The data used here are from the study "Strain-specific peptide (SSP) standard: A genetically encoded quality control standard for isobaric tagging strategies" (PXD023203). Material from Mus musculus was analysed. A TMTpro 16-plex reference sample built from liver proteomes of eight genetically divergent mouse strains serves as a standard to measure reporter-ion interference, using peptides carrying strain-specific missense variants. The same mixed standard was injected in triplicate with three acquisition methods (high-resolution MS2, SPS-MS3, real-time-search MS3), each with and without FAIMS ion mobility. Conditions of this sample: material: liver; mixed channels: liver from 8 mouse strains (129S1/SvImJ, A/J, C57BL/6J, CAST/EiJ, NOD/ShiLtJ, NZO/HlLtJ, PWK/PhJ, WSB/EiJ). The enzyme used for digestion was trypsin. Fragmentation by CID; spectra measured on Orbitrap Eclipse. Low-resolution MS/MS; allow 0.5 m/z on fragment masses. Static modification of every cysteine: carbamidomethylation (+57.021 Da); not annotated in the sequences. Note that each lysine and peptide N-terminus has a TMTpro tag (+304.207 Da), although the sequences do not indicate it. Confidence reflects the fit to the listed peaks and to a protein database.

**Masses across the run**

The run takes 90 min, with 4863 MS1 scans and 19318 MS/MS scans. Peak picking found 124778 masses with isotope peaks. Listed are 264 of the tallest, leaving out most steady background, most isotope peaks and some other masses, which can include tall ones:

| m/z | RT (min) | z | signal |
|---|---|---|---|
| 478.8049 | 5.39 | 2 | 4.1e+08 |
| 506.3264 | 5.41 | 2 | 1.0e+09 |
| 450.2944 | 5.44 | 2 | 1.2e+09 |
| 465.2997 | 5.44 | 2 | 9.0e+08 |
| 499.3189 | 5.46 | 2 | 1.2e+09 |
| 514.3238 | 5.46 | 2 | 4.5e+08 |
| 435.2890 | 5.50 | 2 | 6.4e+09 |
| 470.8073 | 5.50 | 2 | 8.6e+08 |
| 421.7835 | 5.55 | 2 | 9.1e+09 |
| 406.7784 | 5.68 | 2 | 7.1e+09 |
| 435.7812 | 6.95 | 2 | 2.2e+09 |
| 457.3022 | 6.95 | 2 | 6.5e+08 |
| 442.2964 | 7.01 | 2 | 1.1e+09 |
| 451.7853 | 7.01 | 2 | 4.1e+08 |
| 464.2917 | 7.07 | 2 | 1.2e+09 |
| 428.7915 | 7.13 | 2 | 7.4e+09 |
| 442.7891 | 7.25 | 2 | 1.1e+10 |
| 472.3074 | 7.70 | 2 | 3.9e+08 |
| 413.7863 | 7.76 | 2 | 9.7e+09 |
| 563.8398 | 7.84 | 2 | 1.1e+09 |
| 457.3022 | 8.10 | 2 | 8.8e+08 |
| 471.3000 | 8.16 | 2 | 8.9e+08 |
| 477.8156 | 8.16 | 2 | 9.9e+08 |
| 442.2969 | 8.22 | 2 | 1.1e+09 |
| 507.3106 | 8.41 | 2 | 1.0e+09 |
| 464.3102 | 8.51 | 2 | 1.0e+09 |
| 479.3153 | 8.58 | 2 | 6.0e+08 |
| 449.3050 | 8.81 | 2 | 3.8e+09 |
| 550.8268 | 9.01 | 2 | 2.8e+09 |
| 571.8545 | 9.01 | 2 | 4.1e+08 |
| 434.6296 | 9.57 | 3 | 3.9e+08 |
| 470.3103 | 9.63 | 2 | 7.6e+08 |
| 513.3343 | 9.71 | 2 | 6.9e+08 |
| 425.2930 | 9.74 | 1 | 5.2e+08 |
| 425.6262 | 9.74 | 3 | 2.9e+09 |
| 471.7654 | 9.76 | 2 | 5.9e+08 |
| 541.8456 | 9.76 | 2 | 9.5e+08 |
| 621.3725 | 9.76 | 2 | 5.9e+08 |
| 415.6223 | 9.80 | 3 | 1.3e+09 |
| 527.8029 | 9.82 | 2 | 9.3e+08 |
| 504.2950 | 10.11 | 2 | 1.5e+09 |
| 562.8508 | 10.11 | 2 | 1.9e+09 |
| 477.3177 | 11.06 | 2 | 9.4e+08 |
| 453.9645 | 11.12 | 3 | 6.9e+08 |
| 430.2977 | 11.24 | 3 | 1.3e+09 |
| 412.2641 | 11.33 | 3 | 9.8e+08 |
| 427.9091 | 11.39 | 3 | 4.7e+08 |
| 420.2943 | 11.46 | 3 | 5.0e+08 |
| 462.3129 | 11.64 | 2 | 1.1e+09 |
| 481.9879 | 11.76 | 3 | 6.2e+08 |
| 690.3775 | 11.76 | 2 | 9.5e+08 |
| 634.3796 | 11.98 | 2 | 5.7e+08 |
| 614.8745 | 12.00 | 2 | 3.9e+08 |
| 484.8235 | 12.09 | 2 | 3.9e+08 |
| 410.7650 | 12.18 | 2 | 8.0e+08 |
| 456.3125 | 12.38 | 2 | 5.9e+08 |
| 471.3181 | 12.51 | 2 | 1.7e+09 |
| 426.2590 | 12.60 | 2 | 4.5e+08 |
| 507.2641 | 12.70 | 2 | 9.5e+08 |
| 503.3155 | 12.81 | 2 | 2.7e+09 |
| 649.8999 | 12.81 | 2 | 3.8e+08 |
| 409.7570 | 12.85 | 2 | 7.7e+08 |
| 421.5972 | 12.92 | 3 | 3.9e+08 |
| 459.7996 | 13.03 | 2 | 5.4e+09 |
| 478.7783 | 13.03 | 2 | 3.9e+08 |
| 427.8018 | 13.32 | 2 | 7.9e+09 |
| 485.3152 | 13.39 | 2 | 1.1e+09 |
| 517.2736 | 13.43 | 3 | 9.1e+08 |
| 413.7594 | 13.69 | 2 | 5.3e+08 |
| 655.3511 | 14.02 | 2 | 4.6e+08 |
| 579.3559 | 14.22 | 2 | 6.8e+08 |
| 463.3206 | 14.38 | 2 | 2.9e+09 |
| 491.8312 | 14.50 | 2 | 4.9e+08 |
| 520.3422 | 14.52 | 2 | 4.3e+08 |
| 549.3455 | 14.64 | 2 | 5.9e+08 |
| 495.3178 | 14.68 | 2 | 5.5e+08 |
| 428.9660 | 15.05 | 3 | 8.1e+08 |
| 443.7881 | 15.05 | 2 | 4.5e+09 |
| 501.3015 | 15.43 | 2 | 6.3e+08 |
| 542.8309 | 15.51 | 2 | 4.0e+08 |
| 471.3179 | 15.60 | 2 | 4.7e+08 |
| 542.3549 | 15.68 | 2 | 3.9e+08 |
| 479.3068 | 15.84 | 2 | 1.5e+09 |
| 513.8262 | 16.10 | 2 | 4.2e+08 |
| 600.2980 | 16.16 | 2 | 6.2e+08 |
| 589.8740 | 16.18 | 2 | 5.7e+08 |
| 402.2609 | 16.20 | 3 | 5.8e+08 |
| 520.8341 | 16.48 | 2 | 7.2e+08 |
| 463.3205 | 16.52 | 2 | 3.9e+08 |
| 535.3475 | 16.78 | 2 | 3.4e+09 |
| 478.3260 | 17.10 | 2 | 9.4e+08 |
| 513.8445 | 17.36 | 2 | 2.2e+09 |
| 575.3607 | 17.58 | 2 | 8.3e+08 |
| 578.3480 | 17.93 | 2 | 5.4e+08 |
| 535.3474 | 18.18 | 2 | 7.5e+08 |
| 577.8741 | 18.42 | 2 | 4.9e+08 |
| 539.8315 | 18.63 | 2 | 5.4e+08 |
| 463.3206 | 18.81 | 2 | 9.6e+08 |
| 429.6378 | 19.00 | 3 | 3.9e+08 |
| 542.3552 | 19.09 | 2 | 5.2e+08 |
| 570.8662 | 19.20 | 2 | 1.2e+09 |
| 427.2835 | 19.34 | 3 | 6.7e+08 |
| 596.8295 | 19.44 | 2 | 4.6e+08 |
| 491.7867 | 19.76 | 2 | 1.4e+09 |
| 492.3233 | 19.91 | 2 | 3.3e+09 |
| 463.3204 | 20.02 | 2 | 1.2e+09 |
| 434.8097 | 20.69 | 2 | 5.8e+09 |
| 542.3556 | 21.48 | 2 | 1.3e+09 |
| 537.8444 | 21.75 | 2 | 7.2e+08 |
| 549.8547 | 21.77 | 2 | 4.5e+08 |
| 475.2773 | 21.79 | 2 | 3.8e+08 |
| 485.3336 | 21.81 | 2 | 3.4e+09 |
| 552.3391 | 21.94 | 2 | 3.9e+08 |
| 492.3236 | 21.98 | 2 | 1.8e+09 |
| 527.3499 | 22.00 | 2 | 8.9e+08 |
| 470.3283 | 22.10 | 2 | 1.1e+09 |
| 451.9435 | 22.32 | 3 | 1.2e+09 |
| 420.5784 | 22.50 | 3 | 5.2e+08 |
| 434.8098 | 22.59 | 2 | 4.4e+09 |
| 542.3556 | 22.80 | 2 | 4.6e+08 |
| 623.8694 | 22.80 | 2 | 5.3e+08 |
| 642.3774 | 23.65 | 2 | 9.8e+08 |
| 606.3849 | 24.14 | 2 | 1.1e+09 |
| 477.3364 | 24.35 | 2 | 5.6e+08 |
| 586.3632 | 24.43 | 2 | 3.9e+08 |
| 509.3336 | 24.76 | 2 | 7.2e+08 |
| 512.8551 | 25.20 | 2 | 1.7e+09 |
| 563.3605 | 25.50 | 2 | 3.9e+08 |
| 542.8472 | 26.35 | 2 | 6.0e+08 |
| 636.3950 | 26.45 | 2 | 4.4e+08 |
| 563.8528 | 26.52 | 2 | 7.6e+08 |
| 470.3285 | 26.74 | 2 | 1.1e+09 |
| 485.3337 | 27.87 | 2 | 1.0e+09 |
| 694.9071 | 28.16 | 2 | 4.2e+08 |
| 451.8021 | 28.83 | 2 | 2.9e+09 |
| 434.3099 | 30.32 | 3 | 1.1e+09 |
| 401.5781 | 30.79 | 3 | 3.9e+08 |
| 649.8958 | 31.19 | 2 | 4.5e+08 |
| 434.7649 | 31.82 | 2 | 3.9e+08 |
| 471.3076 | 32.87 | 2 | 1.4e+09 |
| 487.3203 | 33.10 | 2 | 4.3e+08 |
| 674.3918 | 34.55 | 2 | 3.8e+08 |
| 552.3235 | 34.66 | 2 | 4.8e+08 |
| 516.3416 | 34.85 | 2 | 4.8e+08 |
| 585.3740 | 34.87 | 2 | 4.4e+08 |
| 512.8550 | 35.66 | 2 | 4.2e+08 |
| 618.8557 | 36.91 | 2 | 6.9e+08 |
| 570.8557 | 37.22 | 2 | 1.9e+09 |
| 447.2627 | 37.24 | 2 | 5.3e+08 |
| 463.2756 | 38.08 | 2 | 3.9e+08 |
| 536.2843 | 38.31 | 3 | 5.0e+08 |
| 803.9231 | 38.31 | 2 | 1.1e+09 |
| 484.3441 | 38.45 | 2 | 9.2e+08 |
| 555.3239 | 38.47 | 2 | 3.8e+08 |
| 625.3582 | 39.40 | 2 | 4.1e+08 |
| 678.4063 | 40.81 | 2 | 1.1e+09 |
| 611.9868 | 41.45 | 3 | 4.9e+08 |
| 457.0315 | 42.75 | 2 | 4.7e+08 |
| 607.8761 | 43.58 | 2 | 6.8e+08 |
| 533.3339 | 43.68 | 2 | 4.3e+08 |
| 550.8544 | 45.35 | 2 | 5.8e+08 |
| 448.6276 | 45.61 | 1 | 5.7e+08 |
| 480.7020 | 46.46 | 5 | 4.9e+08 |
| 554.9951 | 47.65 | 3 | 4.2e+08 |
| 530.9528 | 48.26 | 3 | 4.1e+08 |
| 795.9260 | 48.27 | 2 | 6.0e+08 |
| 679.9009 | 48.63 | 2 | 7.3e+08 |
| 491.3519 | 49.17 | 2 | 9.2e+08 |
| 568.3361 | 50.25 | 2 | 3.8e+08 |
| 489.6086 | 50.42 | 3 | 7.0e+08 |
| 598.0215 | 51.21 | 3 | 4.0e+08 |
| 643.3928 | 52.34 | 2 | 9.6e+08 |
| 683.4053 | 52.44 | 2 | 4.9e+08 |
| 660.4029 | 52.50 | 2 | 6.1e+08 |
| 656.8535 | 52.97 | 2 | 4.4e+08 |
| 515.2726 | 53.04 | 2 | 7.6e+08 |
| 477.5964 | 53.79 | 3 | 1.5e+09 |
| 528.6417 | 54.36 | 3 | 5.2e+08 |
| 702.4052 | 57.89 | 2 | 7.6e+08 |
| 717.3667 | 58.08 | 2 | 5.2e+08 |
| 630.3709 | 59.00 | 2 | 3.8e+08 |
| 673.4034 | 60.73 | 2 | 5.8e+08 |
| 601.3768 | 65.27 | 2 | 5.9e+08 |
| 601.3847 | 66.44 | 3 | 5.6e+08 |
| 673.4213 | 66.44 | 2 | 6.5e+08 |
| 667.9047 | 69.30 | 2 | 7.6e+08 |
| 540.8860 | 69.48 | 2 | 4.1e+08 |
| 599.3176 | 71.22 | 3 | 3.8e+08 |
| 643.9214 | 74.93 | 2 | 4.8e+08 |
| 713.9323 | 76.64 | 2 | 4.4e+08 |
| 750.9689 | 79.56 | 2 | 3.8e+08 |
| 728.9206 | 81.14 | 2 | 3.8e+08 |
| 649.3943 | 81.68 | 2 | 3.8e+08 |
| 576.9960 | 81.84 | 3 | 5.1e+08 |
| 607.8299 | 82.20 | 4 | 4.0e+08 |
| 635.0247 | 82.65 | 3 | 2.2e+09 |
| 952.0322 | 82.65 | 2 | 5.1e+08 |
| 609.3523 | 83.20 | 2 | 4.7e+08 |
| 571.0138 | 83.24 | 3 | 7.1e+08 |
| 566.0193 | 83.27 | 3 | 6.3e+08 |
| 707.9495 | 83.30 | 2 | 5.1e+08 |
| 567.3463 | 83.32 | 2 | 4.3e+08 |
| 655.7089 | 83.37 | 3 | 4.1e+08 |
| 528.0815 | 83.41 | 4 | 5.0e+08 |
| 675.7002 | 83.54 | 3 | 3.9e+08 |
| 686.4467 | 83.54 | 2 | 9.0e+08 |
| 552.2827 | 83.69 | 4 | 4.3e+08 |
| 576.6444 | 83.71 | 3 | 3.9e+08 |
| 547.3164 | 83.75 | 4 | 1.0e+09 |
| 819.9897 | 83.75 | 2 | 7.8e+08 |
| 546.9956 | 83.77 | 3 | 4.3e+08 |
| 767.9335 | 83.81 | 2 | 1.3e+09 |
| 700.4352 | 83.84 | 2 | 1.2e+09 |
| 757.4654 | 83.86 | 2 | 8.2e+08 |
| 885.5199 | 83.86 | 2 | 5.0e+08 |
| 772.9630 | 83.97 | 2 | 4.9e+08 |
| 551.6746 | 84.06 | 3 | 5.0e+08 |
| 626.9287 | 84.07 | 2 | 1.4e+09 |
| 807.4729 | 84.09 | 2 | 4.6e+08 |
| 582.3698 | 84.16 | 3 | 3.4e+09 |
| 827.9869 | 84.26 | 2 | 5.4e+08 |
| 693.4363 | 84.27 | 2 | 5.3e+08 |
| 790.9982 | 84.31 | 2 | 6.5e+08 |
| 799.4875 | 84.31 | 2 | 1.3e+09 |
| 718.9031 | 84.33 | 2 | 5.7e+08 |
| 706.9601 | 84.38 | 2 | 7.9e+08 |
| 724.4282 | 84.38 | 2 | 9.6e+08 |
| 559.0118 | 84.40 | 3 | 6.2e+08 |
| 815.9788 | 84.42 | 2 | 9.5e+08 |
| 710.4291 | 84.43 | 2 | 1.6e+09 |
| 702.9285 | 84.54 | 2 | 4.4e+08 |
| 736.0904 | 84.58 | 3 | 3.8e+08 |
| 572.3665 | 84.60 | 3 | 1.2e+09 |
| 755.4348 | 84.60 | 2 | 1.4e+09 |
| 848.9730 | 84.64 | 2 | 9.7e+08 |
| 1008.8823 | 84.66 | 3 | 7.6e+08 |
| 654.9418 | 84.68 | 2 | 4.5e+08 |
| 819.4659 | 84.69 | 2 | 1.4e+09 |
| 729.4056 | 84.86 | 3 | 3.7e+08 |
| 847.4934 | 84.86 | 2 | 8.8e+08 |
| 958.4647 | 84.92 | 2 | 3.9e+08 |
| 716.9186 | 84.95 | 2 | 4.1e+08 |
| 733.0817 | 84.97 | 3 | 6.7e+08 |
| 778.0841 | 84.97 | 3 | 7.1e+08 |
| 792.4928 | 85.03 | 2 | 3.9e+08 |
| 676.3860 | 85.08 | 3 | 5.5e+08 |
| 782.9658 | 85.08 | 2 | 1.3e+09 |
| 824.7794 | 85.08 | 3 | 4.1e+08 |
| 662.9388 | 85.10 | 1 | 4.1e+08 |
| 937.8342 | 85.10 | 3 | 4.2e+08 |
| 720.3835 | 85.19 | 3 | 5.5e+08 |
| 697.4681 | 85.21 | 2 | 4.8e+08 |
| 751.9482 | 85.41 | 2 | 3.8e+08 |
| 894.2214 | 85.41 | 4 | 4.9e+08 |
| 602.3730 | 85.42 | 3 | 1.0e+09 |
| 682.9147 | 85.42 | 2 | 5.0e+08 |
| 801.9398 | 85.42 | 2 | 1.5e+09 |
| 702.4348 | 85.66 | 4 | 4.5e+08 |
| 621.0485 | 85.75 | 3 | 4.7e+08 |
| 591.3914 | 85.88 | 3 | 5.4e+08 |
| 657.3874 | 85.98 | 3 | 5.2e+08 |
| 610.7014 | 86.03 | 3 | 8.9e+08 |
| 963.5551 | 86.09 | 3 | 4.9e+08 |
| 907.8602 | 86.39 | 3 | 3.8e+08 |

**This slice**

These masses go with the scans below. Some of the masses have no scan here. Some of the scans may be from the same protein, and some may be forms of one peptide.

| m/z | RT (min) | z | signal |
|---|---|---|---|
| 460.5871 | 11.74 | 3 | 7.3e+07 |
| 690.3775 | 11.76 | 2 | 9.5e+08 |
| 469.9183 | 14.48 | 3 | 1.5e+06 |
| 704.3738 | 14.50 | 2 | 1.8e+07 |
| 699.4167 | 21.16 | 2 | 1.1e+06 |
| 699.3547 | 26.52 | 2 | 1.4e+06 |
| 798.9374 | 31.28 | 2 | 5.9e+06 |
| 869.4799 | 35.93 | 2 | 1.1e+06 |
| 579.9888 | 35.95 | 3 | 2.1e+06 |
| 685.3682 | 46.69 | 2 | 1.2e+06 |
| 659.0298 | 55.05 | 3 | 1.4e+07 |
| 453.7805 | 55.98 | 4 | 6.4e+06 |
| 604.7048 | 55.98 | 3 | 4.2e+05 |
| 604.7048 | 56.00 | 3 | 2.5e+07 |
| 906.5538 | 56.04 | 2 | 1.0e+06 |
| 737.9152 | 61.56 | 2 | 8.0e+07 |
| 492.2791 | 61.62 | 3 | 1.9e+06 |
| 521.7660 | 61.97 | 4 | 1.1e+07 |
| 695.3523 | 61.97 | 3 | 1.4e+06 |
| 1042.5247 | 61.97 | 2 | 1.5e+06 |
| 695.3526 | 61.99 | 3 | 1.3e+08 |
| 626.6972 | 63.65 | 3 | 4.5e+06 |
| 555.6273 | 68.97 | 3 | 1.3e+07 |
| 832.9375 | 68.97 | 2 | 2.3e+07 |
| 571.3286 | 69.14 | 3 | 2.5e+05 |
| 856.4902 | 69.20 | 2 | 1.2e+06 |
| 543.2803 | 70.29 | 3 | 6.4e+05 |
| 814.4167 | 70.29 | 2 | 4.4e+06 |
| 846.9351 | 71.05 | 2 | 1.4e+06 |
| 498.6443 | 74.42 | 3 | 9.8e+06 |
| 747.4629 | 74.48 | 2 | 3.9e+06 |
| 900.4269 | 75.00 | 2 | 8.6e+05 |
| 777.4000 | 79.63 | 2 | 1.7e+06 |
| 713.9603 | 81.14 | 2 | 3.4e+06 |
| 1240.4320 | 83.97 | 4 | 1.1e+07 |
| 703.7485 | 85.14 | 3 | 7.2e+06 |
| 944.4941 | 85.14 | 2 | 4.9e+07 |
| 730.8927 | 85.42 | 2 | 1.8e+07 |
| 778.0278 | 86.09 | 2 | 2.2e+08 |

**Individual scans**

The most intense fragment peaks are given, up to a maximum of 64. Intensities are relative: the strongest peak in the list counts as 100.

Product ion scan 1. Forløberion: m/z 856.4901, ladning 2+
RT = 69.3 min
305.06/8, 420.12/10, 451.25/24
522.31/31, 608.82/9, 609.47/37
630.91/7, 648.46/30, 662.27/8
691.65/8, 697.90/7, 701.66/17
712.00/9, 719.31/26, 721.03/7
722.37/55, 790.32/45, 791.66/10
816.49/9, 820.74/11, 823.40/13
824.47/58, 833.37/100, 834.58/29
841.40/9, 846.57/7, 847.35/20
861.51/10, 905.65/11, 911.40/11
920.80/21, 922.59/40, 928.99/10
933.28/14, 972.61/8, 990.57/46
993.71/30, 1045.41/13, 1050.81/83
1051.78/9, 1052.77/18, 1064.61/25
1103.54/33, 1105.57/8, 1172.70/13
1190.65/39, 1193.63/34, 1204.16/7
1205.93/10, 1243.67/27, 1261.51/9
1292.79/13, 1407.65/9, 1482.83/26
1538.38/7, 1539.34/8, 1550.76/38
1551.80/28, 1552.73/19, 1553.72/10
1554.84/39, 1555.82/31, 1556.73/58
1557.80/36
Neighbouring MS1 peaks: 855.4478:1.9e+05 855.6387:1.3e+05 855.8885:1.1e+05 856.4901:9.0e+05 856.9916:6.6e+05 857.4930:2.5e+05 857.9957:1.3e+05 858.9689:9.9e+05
First choice: S(fo)VEAAAELSAK (confidence 90%)
From: Ptms protein (Ptms, Q66JR8)
Labelled peaks: b1 at 420.12, y1 at 451.25, y2 at 522.31, y3 at 609.47, b3 at 648.46, a4 at 691.65, b4 at 719.31, y4 at 722.37, b5 at 790.32, p-18(2+) at 847.35, b6 at 861.51, y6 at 922.59, b7-18 at 972.61, b7 at 990.57, y7 at 993.71, y8 at 1064.61, b8 at 1103.54, b9-18 at 1172.70, b9 at 1190.65, y9 at 1193.63, b10-18 at 1243.67, b10 at 1261.51, y10 at 1292.79

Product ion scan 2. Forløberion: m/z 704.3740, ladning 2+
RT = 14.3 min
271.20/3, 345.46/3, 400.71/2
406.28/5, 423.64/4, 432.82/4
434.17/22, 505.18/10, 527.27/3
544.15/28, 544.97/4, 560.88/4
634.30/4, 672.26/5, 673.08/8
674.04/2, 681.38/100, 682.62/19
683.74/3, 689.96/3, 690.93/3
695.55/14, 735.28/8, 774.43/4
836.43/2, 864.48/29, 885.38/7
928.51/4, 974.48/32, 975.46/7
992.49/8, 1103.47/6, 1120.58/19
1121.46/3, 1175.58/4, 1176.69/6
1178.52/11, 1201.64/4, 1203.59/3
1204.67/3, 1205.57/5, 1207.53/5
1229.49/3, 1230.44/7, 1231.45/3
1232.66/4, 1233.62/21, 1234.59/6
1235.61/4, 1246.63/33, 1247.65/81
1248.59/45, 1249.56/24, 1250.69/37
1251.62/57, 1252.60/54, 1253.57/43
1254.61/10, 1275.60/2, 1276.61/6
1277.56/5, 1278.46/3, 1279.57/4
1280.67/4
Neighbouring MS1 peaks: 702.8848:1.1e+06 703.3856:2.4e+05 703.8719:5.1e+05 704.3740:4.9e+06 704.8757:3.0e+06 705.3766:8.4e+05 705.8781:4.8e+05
First choice: EAT(fo)TEQQLR (confidence 90%)
From: Betaine--homocysteine S-methyltransferase 1 (Bhmt, O35490)
Labelled peaks: y2-17 at 271.20, a1 at 406.28, b1 at 434.17, b2 at 505.18, y4-17 at 527.27, y4 at 544.15, y4 isotope at 544.97, b3 at 634.30, y5 at 673.08, y5 isotope at 674.04, p-18(2+) at 695.55, b4 at 735.28, y6 at 774.43, a5 at 836.43, b5 at 864.48, y7-18 at 885.38, y8 at 974.48, b6 at 992.49, b7-17 at 1103.47, b7 at 1120.58, b7 isotope at 1121.46, a8 at 1205.57, b8 at 1233.62, b8 isotope at 1234.59

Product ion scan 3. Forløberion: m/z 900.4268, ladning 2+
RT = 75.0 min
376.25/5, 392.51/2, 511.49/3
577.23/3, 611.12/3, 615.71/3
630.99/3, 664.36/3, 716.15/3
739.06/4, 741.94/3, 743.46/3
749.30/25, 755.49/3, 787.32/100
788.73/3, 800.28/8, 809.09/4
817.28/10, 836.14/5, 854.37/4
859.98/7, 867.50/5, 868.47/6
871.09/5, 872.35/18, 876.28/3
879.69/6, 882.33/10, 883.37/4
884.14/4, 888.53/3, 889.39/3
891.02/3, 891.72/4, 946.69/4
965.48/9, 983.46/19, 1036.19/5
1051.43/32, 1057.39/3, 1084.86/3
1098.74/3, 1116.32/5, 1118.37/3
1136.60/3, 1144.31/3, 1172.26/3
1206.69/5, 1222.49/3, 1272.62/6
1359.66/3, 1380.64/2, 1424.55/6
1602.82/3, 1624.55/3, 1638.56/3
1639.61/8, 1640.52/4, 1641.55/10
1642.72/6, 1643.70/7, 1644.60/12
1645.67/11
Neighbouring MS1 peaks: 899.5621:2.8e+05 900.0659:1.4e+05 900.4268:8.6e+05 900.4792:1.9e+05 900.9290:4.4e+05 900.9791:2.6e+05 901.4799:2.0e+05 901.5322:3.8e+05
First choice: ASNGDSFPWNNMR (confidence 99%)
From: Endoplasmic reticulum aminopeptidase 1 (Erap1, Q9EQH2)
Labelled peaks: b1 at 376.25, b3 at 577.23, b5 at 749.30, y6-17 at 800.28, y6 at 817.28, b7-18 at 965.48, b7 at 983.46, y8 at 1051.43, b10 at 1380.64, y12 at 1424.55

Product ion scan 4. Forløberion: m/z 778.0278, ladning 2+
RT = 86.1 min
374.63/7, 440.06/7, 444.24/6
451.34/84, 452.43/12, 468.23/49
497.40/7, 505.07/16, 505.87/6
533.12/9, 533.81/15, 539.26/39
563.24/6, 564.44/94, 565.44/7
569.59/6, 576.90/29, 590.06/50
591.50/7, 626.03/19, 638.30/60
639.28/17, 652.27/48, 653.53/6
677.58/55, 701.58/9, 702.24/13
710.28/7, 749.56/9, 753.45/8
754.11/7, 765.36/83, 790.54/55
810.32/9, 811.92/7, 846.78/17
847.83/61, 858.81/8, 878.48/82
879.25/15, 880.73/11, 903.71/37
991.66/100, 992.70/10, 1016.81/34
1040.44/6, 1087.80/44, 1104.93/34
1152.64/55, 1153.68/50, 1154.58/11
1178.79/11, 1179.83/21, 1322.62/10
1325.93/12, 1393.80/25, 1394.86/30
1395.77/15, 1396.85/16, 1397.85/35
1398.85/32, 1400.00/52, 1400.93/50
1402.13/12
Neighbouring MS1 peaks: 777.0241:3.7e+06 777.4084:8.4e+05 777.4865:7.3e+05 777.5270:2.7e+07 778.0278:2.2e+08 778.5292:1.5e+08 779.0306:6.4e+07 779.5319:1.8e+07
First choice: YAILLLLK (confidence 50%); alternatively YALLLLLK (confidence 50%)
The sequence fits with Ile and with Leu.
From: Cytochrome P450 2C29 (Cyp2c29, Q64458) (or a close relative)
Labelled peaks (best match): y1 at 451.34, y1 isotope at 452.43, b1 at 468.23, b2 at 539.26, y2 at 564.44, y2 isotope at 565.44, b3 at 652.27, y3 at 677.58, b4 at 765.36, y4 at 790.54, b5 at 878.48, y5 at 903.71, b6 at 991.66, b6 isotope at 992.70, y6 at 1016.81, y7 at 1087.80, b7 at 1104.93

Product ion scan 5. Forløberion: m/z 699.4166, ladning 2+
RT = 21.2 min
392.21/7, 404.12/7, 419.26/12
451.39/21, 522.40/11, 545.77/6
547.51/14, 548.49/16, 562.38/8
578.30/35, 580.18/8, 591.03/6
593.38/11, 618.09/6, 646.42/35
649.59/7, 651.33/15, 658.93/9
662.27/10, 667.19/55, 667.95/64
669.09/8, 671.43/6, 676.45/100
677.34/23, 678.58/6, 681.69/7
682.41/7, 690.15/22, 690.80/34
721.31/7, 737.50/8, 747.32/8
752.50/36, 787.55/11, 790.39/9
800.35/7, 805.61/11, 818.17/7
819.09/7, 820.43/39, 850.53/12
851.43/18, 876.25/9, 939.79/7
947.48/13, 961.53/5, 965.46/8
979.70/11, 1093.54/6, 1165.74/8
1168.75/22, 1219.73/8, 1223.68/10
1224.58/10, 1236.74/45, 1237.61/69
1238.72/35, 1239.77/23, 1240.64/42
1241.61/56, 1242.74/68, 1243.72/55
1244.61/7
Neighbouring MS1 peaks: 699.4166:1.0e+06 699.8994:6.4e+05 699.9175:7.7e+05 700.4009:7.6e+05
First choice: SADVQAAK (confidence 99%)
From: Cytochrome b-c1 complex subunit 2, mitochondrial (Uqcrc2, Q9DB77)
Labelled peaks: b1 at 392.21, y1 at 451.39, y2 at 522.40, b3 at 578.30, y3 at 593.38, p-18(2+) at 690.80, y4 at 721.31, y5 at 820.43, b7 at 947.48

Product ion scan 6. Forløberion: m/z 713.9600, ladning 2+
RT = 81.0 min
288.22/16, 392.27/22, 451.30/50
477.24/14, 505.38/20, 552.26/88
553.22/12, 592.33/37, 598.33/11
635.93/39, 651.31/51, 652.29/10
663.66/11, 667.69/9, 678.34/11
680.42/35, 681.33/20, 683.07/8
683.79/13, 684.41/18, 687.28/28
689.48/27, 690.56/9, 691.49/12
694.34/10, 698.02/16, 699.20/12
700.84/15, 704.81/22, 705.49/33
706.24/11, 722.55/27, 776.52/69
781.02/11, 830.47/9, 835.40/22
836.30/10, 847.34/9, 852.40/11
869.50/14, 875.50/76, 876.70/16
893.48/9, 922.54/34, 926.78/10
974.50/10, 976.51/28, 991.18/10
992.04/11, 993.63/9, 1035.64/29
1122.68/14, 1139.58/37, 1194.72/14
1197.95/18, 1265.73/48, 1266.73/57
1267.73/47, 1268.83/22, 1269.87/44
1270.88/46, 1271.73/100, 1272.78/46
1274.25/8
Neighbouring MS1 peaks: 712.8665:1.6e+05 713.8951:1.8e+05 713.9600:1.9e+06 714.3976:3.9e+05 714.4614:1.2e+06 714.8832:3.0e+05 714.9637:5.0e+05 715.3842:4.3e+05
First choice: SLSLAVTK (confidence 99%)
From: Homogentisate 1,2-dioxygenase (Hgd, O09173)
Labelled peaks: b1 at 392.27, y1 at 451.30, a2 at 477.24, b2 at 505.38, y2 at 552.26, y2 isotope at 553.22, b3 at 592.33, y3 at 651.31, y3 isotope at 652.29, b4-18 at 687.28, p-18(2+) at 704.81, y4 at 722.55, b5 at 776.52, y5 at 835.40, y5 isotope at 836.30, b6 at 875.50, y6 at 922.54, b7 at 976.51, y7 at 1035.64

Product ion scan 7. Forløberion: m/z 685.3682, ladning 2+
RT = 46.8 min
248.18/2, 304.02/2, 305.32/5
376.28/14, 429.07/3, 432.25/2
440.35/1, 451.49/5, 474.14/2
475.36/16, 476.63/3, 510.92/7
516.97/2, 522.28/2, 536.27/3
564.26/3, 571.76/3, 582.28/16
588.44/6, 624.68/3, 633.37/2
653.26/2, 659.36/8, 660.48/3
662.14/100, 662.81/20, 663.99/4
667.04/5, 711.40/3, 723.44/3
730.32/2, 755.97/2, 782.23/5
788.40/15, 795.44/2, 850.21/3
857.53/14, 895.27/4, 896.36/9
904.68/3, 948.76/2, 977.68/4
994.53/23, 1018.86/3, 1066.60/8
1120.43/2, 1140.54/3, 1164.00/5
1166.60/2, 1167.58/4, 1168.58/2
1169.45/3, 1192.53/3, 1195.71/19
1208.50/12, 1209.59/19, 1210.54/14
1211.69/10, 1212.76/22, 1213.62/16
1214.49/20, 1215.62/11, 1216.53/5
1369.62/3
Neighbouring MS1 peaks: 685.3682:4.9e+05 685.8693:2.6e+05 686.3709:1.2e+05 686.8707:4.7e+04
First choice: AVLAES(fo)YER (confidence 85%)
From: Cytoplasmic aconitate hydratase (Aco1, P28271)
Labelled peaks: b1 at 376.28, b2 at 475.36, y4-18 at 564.26, y4 at 582.28, b3 at 588.44, b4 at 659.36, b4 isotope at 660.48, y5 at 711.40, y6 at 782.23, b5 at 788.40, y8 at 994.53, b7 at 1066.60, b8 at 1195.71

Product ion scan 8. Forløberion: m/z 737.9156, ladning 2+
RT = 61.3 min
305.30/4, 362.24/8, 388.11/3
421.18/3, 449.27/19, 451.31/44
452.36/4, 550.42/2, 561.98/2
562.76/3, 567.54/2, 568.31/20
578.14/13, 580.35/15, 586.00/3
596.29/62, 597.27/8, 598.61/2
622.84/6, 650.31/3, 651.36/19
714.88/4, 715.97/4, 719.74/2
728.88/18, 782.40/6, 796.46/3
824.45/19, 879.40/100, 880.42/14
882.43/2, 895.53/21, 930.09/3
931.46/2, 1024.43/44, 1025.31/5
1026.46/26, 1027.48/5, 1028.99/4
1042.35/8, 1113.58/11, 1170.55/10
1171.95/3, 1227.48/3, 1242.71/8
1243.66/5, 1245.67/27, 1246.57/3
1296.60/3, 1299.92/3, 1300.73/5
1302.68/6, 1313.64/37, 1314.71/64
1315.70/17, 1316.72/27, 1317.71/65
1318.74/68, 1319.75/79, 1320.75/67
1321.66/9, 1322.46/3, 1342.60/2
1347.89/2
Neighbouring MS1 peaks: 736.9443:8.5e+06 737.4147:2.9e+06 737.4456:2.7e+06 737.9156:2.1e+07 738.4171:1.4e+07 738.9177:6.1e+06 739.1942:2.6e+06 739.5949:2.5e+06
First choice: GSFPMAEK (confidence 99%)
From: Cytochrome P450 2C29 (Cyp2c29, Q64458)
Labelled peaks: b1 at 362.24, a2 at 421.18, b2 at 449.27, y1 at 451.31, y1 isotope at 452.36, a3 at 568.31, y2 at 580.35, b3 at 596.29, b3 isotope at 597.27, y3 at 651.36, p-18(2+) at 728.88, y4 at 782.40, a5 at 796.46, b5 at 824.45, y5 at 879.40, y5 isotope at 880.42, b6 at 895.53, b7 at 1024.43, b7 isotope at 1025.31, y6 at 1026.46, y6 isotope at 1027.48, y7 at 1113.58

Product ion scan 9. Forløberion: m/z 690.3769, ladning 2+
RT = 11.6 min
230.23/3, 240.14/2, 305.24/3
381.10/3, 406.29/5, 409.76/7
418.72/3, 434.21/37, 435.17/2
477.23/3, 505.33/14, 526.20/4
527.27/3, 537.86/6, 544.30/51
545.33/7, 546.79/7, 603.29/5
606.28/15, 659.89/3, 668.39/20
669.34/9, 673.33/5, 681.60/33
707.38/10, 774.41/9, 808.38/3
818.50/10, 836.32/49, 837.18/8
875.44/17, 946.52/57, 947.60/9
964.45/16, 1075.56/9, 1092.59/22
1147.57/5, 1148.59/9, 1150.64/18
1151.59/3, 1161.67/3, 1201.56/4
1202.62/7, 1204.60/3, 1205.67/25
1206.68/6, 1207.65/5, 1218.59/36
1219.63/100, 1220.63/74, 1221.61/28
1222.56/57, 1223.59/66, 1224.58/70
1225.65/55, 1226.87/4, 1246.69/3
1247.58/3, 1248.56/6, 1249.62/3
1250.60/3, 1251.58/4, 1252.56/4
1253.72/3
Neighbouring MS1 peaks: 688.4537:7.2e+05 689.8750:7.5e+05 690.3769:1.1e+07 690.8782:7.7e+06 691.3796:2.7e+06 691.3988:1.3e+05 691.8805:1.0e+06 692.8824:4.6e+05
Against scan 2, the neutral mass is about 27.99 Da lighter. Recurring here: that scan's b1, b2, y4, y5 and y6. Shifted by that mass: scan 2's b3 to 606.28, b4 to 707.38, b5 to 836.32, b6 to 964.45, b7 to 1092.59.
First choice: EATTEQQLR (confidence 99%)
From: Betaine--homocysteine S-methyltransferase 1 (Bhmt, O35490)
Labelled peaks: a1 at 406.29, b1 at 434.21, b1 isotope at 435.17, a2 at 477.23, b2 at 505.33, y4 at 544.30, y4 isotope at 545.33, b3 at 606.28, y5 at 673.33, p-18(2+) at 681.60, b4 at 707.38, y6 at 774.41, a5 at 808.38, b5-18 at 818.50, b5 at 836.32, b5 isotope at 837.18, y7 at 875.44, y8 at 946.52, y8 isotope at 947.60, b6 at 964.45, b7-17 at 1075.56, b7 at 1092.59, b8 at 1205.67, b8 isotope at 1206.68

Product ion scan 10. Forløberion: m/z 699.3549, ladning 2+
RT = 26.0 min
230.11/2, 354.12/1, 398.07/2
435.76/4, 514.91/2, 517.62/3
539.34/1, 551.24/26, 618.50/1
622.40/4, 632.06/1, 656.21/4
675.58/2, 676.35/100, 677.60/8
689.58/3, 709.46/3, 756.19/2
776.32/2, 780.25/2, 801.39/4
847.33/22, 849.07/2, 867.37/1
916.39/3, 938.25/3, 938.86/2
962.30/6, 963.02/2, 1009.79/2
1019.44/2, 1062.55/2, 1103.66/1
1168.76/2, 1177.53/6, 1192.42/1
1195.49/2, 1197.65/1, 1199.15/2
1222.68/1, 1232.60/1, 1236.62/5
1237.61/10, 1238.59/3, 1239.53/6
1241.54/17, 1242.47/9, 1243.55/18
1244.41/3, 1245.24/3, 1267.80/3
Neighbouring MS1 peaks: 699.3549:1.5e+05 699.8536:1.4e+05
First choice: MDASASAAS(fo)VR (confidence 55%)
From: Aflatoxin B1 aldehyde reductase member 2 (Akr7a2, Q8CG76), if the peptide is right
Labelled peaks: b2 at 551.24, b3 at 622.40, b4 at 709.46, y9 at 847.33, b6 at 867.37, b7 at 938.25, y10 at 962.30, a10 at 1195.49

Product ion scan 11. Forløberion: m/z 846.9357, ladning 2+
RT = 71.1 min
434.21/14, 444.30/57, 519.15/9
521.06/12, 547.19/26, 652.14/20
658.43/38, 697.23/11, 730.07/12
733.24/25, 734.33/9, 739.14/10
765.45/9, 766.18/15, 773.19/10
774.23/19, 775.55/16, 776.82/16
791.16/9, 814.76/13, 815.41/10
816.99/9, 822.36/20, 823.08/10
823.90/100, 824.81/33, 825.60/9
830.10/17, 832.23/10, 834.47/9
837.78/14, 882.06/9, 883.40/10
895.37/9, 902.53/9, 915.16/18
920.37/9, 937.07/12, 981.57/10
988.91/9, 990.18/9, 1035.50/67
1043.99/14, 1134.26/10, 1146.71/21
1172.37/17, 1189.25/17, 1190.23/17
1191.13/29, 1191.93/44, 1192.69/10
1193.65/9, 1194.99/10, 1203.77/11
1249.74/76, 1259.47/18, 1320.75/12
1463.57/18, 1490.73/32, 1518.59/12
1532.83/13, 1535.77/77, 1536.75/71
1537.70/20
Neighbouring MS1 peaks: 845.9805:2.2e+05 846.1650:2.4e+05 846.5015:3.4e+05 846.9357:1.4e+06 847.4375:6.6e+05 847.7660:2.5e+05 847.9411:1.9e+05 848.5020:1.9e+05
First choice: ELS(fo)EEDVDAVVR (confidence 90%)
From: Amine sulfotransferase (Sult3a1, O35403)
Labelled peaks: b1 at 434.21, y4 at 444.30, b2 at 547.19, y6 at 658.43, y8 or b5-18 at 902.53, b5 at 920.37, b6 at 1035.50, y10 at 1146.71, b8 at 1249.74, y11 at 1259.47, b9 at 1320.75, b11 at 1518.59

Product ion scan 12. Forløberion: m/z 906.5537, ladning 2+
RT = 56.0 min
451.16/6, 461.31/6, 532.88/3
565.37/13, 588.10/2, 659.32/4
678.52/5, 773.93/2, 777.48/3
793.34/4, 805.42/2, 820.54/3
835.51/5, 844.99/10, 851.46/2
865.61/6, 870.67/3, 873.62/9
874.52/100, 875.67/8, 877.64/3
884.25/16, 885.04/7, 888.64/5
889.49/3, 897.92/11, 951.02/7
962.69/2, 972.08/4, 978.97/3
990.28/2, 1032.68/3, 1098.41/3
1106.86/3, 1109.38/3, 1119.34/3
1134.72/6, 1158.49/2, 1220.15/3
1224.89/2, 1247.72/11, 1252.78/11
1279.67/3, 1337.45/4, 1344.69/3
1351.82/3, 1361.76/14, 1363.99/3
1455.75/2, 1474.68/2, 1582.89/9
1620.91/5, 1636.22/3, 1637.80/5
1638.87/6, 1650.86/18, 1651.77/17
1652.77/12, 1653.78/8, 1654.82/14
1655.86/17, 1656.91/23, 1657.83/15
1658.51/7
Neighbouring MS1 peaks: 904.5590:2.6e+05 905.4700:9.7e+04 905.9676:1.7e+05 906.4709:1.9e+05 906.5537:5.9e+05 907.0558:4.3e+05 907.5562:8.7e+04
First choice: RVPGGYTVINK (confidence 90%)
From: Homogentisate 1,2-dioxygenase (Hgd, O09173)
Labelled peaks: b1 at 461.31, y2 at 565.37, y3 at 678.52, y4 at 777.48, b8 at 1134.72, b9 at 1247.72, y9 at 1252.78, b10-17 at 1344.69, y10 at 1351.82, b10 at 1361.76

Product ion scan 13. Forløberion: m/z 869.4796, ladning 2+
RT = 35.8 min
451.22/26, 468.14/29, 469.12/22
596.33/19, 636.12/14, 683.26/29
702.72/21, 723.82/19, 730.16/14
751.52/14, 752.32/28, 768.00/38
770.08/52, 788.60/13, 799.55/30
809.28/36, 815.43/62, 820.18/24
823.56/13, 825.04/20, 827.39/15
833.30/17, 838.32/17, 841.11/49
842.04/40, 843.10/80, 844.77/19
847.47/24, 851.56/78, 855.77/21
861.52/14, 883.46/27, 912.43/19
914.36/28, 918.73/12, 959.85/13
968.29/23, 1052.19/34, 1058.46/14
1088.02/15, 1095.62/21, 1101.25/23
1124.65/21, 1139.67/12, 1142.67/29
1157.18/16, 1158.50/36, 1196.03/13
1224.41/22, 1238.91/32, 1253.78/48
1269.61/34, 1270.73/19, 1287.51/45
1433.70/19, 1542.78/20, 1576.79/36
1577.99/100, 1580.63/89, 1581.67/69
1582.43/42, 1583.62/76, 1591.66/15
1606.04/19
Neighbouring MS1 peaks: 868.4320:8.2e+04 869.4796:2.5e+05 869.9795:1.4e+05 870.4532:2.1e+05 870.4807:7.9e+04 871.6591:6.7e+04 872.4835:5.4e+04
First choice: YQSSLSSTEK (confidence 99%)
From: Endoplasmic reticulum aminopeptidase 1 (Erap1, Q9EQH2)
Labelled peaks: y1 at 451.22, b1 at 468.14, b2 at 596.33, b3 at 683.26, b4-18 at 752.32, y5-17 at 838.32, b5 at 883.46, b8 at 1158.50, b9 at 1287.51

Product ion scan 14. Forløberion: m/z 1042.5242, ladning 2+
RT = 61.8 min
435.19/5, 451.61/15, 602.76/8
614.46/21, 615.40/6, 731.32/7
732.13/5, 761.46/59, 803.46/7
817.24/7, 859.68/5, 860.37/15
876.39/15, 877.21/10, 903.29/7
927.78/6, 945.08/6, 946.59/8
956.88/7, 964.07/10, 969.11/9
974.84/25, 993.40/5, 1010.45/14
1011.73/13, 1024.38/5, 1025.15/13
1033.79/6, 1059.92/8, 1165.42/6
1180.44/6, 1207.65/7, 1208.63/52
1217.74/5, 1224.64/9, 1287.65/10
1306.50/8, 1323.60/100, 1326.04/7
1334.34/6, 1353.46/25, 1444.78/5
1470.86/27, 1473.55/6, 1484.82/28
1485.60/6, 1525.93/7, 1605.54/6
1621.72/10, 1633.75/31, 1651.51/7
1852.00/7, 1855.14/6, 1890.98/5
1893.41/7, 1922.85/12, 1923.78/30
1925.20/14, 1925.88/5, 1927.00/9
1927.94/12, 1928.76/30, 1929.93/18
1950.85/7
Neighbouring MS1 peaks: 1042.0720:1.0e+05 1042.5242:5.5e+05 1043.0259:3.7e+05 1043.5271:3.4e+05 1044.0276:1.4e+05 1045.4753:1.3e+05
First choice: GTHMENAYDFYK (confidence 99%)
From: Hydroxymethylglutaryl-CoA synthase, mitochondrial (Hmgcs2, P54869)
Labelled peaks: a2 at 435.19, y1 at 451.61, y2 at 614.46, y2 isotope at 615.40, b4 at 731.32, y3 at 761.46, b5 at 860.37, y4 at 876.39, y4 isotope at 877.21, a6 at 946.59, y7-17 at 1207.65, b8 at 1208.63, y7 at 1224.64, b9-17 at 1306.50, b9 at 1323.60, y8 at 1353.46, b10 at 1470.86, y9 at 1484.82, y10 at 1621.72, b11 at 1633.75

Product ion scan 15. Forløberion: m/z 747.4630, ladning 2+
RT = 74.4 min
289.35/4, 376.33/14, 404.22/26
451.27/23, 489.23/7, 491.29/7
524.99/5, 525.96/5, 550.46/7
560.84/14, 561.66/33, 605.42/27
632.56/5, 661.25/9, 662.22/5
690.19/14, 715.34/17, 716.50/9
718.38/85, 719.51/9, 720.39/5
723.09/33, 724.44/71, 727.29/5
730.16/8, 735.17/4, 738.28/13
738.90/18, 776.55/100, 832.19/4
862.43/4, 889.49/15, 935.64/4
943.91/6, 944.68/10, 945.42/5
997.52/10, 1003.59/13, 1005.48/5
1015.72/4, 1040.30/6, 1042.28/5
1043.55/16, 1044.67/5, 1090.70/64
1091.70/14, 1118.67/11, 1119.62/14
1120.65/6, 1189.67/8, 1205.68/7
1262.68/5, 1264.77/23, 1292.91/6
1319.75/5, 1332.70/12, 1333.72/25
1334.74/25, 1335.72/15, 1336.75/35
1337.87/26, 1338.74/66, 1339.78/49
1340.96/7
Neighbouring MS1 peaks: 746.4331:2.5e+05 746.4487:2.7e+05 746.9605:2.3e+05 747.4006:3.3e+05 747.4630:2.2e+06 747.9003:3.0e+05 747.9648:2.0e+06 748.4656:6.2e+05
First choice: VSNLPT(fo)VK (confidence 90%)
From: Glutathione S-transferase A3 (Gsta3, P30115)
Labelled peaks: a1 at 376.33, b1 at 404.22, y1 at 451.27, b2 at 491.29, y2 at 550.46, b3 at 605.42, b4 at 718.38, b4 isotope at 719.51, p-18(2+) at 738.28, y4 at 776.55, y5 at 889.49, y6 at 1003.59, b7 at 1043.55, b7 isotope at 1044.67, y7 at 1090.70, y7 isotope at 1091.70

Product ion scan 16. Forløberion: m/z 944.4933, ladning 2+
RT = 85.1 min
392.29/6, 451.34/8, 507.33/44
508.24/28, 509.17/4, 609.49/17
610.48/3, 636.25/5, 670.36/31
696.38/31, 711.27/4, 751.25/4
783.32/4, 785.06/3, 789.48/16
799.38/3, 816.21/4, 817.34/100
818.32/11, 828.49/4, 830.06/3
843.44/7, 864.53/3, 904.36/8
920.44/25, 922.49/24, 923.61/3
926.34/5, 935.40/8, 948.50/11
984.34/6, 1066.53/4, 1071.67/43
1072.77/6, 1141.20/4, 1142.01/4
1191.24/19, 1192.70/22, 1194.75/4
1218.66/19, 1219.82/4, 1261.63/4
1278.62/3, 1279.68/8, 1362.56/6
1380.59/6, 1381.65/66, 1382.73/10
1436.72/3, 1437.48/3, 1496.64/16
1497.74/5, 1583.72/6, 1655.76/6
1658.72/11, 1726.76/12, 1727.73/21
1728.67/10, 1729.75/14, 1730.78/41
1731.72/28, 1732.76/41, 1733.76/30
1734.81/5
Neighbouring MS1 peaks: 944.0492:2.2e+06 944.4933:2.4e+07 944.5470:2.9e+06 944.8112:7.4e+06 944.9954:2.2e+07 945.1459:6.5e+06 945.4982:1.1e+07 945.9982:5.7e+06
First choice: SDYFMPFSTGK (confidence 99%)
From: Cytochrome P450 2C29 (Cyp2c29, Q64458) (or a close relative)
Labelled peaks: b1 at 392.29, y1 at 451.34, b2 at 507.33, y3 at 609.49, y3 isotope at 610.48, b3 at 670.36, y4 at 696.38, a4 at 789.48, b4-18 at 799.38, b4 at 817.34, b4 isotope at 818.32, y5 at 843.44, a5 at 920.44, y6-18 at 922.49, p-18(2+) at 935.40, b5 at 948.50, y7 at 1071.67, y7 isotope at 1072.77, b7 at 1192.70, y8 at 1218.66, y8 isotope at 1219.82, b8-18 at 1261.63, b8 at 1279.68, b9-18 at 1362.56, b9 at 1380.59, y9 at 1381.65, y9 isotope at 1382.73, y10 at 1496.64, y10 isotope at 1497.74

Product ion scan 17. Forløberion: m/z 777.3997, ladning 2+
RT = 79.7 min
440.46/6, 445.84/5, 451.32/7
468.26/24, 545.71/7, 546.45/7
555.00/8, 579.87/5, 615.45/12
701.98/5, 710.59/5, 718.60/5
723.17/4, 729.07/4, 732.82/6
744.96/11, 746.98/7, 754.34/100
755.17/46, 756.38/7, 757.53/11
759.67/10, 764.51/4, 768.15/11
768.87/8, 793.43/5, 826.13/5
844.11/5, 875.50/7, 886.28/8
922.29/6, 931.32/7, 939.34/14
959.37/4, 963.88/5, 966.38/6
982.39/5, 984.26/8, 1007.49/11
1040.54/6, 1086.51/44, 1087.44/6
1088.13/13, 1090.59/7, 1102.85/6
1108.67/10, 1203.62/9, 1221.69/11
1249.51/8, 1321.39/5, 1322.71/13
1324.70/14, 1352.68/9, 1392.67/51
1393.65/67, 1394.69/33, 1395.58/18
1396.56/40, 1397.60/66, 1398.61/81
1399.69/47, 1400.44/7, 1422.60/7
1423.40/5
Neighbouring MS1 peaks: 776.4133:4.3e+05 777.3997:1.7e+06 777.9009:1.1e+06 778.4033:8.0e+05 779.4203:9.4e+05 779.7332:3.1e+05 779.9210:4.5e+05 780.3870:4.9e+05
First choice: YFNS(fo)YTLTGR (confidence 85%)
From: ATP synthase F(0) complex subunit k, mitochondrial (Atp5mk, Q78IK2)
Labelled peaks: a1 at 440.46, b1 at 468.26, b2 at 615.45, y8 at 939.34, b5 at 1007.49, y9 at 1086.51, y9 isotope at 1087.44, b6-18 at 1090.59, b6 at 1108.67, b7-18 at 1203.62, b7 at 1221.69, b8 at 1322.71

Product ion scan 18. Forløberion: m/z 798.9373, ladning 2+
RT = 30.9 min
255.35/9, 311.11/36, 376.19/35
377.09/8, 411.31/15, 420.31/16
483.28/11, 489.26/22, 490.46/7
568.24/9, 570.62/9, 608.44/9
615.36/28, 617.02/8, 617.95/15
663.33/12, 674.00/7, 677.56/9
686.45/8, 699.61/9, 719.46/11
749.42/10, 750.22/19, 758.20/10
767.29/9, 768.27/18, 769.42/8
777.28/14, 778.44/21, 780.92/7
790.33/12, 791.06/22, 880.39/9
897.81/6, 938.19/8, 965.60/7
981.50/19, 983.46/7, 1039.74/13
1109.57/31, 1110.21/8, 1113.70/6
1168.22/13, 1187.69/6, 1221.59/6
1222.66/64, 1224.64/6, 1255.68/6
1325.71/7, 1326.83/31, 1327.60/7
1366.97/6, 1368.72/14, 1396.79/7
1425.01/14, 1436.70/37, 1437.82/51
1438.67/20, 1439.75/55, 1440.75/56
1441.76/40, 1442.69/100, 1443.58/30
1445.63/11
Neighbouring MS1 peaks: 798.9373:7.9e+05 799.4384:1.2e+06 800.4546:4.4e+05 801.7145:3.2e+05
First choice: ALQTTYGTNAPR (confidence 90%)
From: Aflatoxin B1 aldehyde reductase member 2 (Akr7a2, Q8CG76)
Labelled peaks: b1 at 376.19, b1 isotope at 377.09, b2 at 489.26, b2 isotope at 490.46, y6 at 615.36, y7 at 778.44, b6-17 at 965.60, b7 at 1039.74, y11 at 1221.59, b10 at 1325.71

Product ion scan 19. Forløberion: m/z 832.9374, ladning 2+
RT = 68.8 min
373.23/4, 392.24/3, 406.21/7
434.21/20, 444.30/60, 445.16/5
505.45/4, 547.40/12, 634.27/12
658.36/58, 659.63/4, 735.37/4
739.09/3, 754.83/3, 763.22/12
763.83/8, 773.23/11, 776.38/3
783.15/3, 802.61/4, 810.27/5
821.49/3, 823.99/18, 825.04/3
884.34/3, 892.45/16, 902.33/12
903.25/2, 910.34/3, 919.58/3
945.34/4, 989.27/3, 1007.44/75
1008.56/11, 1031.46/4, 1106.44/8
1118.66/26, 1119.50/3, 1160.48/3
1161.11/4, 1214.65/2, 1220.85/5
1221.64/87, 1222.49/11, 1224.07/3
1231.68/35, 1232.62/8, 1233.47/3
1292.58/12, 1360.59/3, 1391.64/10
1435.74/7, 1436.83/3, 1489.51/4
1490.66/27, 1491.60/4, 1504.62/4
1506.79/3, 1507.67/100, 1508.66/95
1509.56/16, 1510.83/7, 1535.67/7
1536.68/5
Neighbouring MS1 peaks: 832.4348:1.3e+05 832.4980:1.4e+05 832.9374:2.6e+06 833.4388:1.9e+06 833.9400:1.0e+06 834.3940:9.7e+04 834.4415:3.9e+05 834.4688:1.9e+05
Against scan 11, the neutral mass is about 28.00 Da lighter. Recurring here: that scan's b1, b2, y4 and y6. Moved by the same mass: scan 11's b5 to 892.45, b6 to 1007.44, b8 to 1221.64, b9 to 1292.58, b11 to 1490.66.
First choice: ELSEEDVDAVVR (confidence 99%)
From: Amine sulfotransferase (Sult3a1, O35403)
Labelled peaks: y3 at 373.23, a1 at 406.21, b1 at 434.21, y4 at 444.30, y4 isotope at 445.16, b2 at 547.40, b3 at 634.27, y6 at 658.36, a4 at 735.37, b4 at 763.22, y7 at 773.23, p-18(2+) at 823.99, y8-18 at 884.34, b5 at 892.45, y8 at 902.33, y8 isotope at 903.25, b6 at 1007.44, b6 isotope at 1008.56, y9 at 1031.46, b7 at 1106.44, y10 at 1118.66, y10 isotope at 1119.50, y11-17 at 1214.65, b8 at 1221.64, b8 isotope at 1222.49, y11 at 1231.68, y11 isotope at 1232.62, b9 at 1292.58, b10 at 1391.64, b11 at 1490.66, b11 isotope at 1491.60

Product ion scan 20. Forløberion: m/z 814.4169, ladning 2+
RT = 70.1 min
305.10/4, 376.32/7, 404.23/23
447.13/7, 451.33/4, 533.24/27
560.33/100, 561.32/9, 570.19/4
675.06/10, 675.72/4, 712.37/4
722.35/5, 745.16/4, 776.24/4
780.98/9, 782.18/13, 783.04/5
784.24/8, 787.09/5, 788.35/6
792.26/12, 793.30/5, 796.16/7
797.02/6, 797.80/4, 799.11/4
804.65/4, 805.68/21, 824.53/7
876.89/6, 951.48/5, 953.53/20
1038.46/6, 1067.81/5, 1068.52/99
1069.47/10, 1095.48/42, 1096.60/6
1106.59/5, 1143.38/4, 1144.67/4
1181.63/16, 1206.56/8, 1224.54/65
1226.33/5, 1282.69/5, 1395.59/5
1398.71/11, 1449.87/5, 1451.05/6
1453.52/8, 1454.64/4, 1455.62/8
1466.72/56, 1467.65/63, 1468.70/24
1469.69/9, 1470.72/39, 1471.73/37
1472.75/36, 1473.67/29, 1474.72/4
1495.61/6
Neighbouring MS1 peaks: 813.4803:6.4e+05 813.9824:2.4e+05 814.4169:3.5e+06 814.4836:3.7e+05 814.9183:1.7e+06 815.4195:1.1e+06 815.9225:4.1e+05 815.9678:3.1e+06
First choice: VEGSFEDLTGNR (confidence 99%)
From: Mannose-binding protein C (Mbl2, P41317)
Labelled peaks: a1 at 376.32, b1 at 404.23, y4 at 447.13, b2 at 533.24, y5 at 560.33, y5 isotope at 561.32, p-18(2+) at 805.68, b5 at 824.53, y8 at 951.48, b6 at 953.53, y9 at 1038.46, b7 at 1068.52, b7 isotope at 1069.47, y10 at 1095.48, y10 isotope at 1096.60, b8 at 1181.63, y11-18 at 1206.56, y11 at 1224.54, b9 at 1282.69

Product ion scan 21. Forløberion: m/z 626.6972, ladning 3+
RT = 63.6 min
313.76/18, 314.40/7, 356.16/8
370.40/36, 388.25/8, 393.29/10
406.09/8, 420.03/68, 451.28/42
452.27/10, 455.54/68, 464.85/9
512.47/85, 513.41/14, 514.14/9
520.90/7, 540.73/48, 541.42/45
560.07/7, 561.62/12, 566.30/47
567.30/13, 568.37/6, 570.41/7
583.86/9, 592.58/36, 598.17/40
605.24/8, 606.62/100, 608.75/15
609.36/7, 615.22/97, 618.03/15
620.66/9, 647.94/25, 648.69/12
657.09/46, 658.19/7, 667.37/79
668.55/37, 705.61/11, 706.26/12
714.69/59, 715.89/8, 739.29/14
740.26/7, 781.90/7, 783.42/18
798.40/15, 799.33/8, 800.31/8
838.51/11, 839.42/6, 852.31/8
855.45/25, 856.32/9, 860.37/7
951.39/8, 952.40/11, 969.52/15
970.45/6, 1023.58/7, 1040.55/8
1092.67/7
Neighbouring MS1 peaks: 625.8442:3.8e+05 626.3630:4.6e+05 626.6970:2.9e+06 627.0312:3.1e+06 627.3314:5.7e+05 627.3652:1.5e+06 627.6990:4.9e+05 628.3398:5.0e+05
First choice: AHLIVANGMTDK (confidence 99%)
From: Very long chain fatty acid elongase 2 (Elovl2, Q9JLJ4)
Labelled peaks: b3(2+) at 313.76, b4(2+) at 370.40, b5(2+) at 420.03, y1 at 451.28, y1 isotope at 452.27, b6(2+) at 455.54, b7(2+) at 512.47, y7(2+) at 520.90, b8(2+) at 540.73, y2 at 566.30, y2 isotope at 567.30, y8(2+) at 570.41, b9(2+) at 606.62, y9-18(2+) at 618.03, p-18(3+) at 620.66, b10-18(2+) at 647.94, b10(2+) at 657.09, y3 at 667.37, y3 isotope at 668.55, b11-18(2+) at 705.61, b11(2+) at 714.69, y4 at 798.40, y4 isotope at 799.33, b5 at 838.51, b5 isotope at 839.42, y5 at 855.45, y5 isotope at 856.32, y6 at 969.52, y6 isotope at 970.45, b7 at 1023.58, y7 at 1040.55

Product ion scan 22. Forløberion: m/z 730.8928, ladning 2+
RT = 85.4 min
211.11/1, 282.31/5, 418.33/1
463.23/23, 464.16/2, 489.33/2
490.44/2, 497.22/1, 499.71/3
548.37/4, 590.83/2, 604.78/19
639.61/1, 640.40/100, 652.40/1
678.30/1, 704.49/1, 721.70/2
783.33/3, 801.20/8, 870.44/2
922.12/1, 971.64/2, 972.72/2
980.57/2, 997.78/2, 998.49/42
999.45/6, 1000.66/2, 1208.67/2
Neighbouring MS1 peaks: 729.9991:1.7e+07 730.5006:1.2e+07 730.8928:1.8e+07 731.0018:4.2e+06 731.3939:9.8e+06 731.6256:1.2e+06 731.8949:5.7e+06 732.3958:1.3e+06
First choice: AYLMSQPLAY (confidence 99%)
From: Betaine--homocysteine S-methyltransferase 1 (Bhmt, O35490)
Labelled peaks: y4 at 463.23, y4 isotope at 464.16, b3 at 652.40, b4 at 783.33, b5 at 870.44, b6 at 998.49, b6 isotope at 999.45, b8 at 1208.67

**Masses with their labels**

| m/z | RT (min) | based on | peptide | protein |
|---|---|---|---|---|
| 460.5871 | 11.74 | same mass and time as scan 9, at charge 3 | EATTEQQLR | Bhmt |
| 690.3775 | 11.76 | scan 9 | EATTEQQLR | Bhmt |
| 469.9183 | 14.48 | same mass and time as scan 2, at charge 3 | EAT(fo)TEQQLR | Bhmt |
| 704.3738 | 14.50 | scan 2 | EAT(fo)TEQQLR | Bhmt |
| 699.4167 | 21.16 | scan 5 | SADVQAAK | Uqcrc2 |
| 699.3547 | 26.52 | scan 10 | MDASASAAS(fo)VR (uncertain) | Akr7a2, if the peptide is right |
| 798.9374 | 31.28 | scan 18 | ALQTTYGTNAPR | Akr7a2 |
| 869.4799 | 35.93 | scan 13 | YQSSLSSTEK | Erap1 |
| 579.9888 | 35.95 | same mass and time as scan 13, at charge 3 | YQSSLSSTEK | Erap1 |
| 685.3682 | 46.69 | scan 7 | AVLAES(fo)YER | Aco1 |
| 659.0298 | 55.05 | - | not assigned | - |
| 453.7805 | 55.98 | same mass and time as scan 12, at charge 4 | RVPGGYTVINK | Hgd |
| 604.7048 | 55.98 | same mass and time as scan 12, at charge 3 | RVPGGYTVINK | Hgd |
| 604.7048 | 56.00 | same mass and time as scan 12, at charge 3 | RVPGGYTVINK | Hgd |
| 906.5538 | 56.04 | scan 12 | RVPGGYTVINK | Hgd |
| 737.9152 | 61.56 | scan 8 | GSFPMAEK | Cyp2c29 |
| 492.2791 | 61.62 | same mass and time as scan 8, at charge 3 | GSFPMAEK | Cyp2c29 |
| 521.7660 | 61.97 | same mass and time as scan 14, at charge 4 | GTHMENAYDFYK | Hmgcs2 |
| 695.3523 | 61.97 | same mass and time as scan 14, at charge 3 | GTHMENAYDFYK | Hmgcs2 |
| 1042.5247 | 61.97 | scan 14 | GTHMENAYDFYK | Hmgcs2 |
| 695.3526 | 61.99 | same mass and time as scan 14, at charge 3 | GTHMENAYDFYK | Hmgcs2 |
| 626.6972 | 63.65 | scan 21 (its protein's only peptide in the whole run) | AHLIVANGMTDK | Elovl2 (rests on one peptide) |
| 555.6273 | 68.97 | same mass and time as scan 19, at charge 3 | ELSEEDVDAVVR | Sult3a1 |
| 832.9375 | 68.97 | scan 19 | ELSEEDVDAVVR | Sult3a1 |
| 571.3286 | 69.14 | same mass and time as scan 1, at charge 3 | S(fo)VEAAAELSAK | Ptms |
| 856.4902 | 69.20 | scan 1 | S(fo)VEAAAELSAK | Ptms |
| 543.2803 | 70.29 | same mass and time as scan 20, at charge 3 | VEGSFEDLTGNR | Mbl2 |
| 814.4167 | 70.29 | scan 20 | VEGSFEDLTGNR | Mbl2 |
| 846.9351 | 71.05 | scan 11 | ELS(fo)EEDVDAVVR | Sult3a1 |
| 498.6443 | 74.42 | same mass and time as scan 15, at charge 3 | VSNLPT(fo)VK | Gsta3 |
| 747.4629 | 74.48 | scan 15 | VSNLPT(fo)VK | Gsta3 |
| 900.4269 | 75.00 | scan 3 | ASNGDSFPWNNMR | Erap1 |
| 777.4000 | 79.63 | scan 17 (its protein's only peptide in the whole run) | YFNS(fo)YTLTGR | Atp5mk (rests on one peptide) |
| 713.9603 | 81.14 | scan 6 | SLSLAVTK | Hgd |
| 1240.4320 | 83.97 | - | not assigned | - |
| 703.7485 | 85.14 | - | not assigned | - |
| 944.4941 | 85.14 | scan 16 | SDYFMPFSTGK | Cyp2c29 (or a close relative) |
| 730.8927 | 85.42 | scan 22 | AYLMSQPLAY | Bhmt |
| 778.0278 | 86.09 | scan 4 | YAILLLLK (I or L uncertain) | Cyp2c29 (or a close relative) |

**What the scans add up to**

- Scans 2, 9 and 22: 2 peptides of Betaine--homocysteine S-methyltransferase 1 (Bhmt, O35490). These scans cover residues 242-251 and 387-395 of its 407 residues.
- Scans 3 and 13: 2 peptides of Endoplasmic reticulum aminopeptidase 1 (Erap1, Q9EQH2). These scans cover residues 30-42 and 778-787 of its 930 residues.
- Scans 4, 8 and 16: 3 peptides of Cytochrome P450 2C29 (Cyp2c29, Q64458). These scans cover residues 98-105, 308-315 and 422-432 of its 490 residues. 2 of the peptides could also come from a close relative.
- Scans 6 and 12: 2 peptides of Homogentisate 1,2-dioxygenase (Hgd, O09173). These scans cover residues 238-248 and 403-410 of its 445 residues.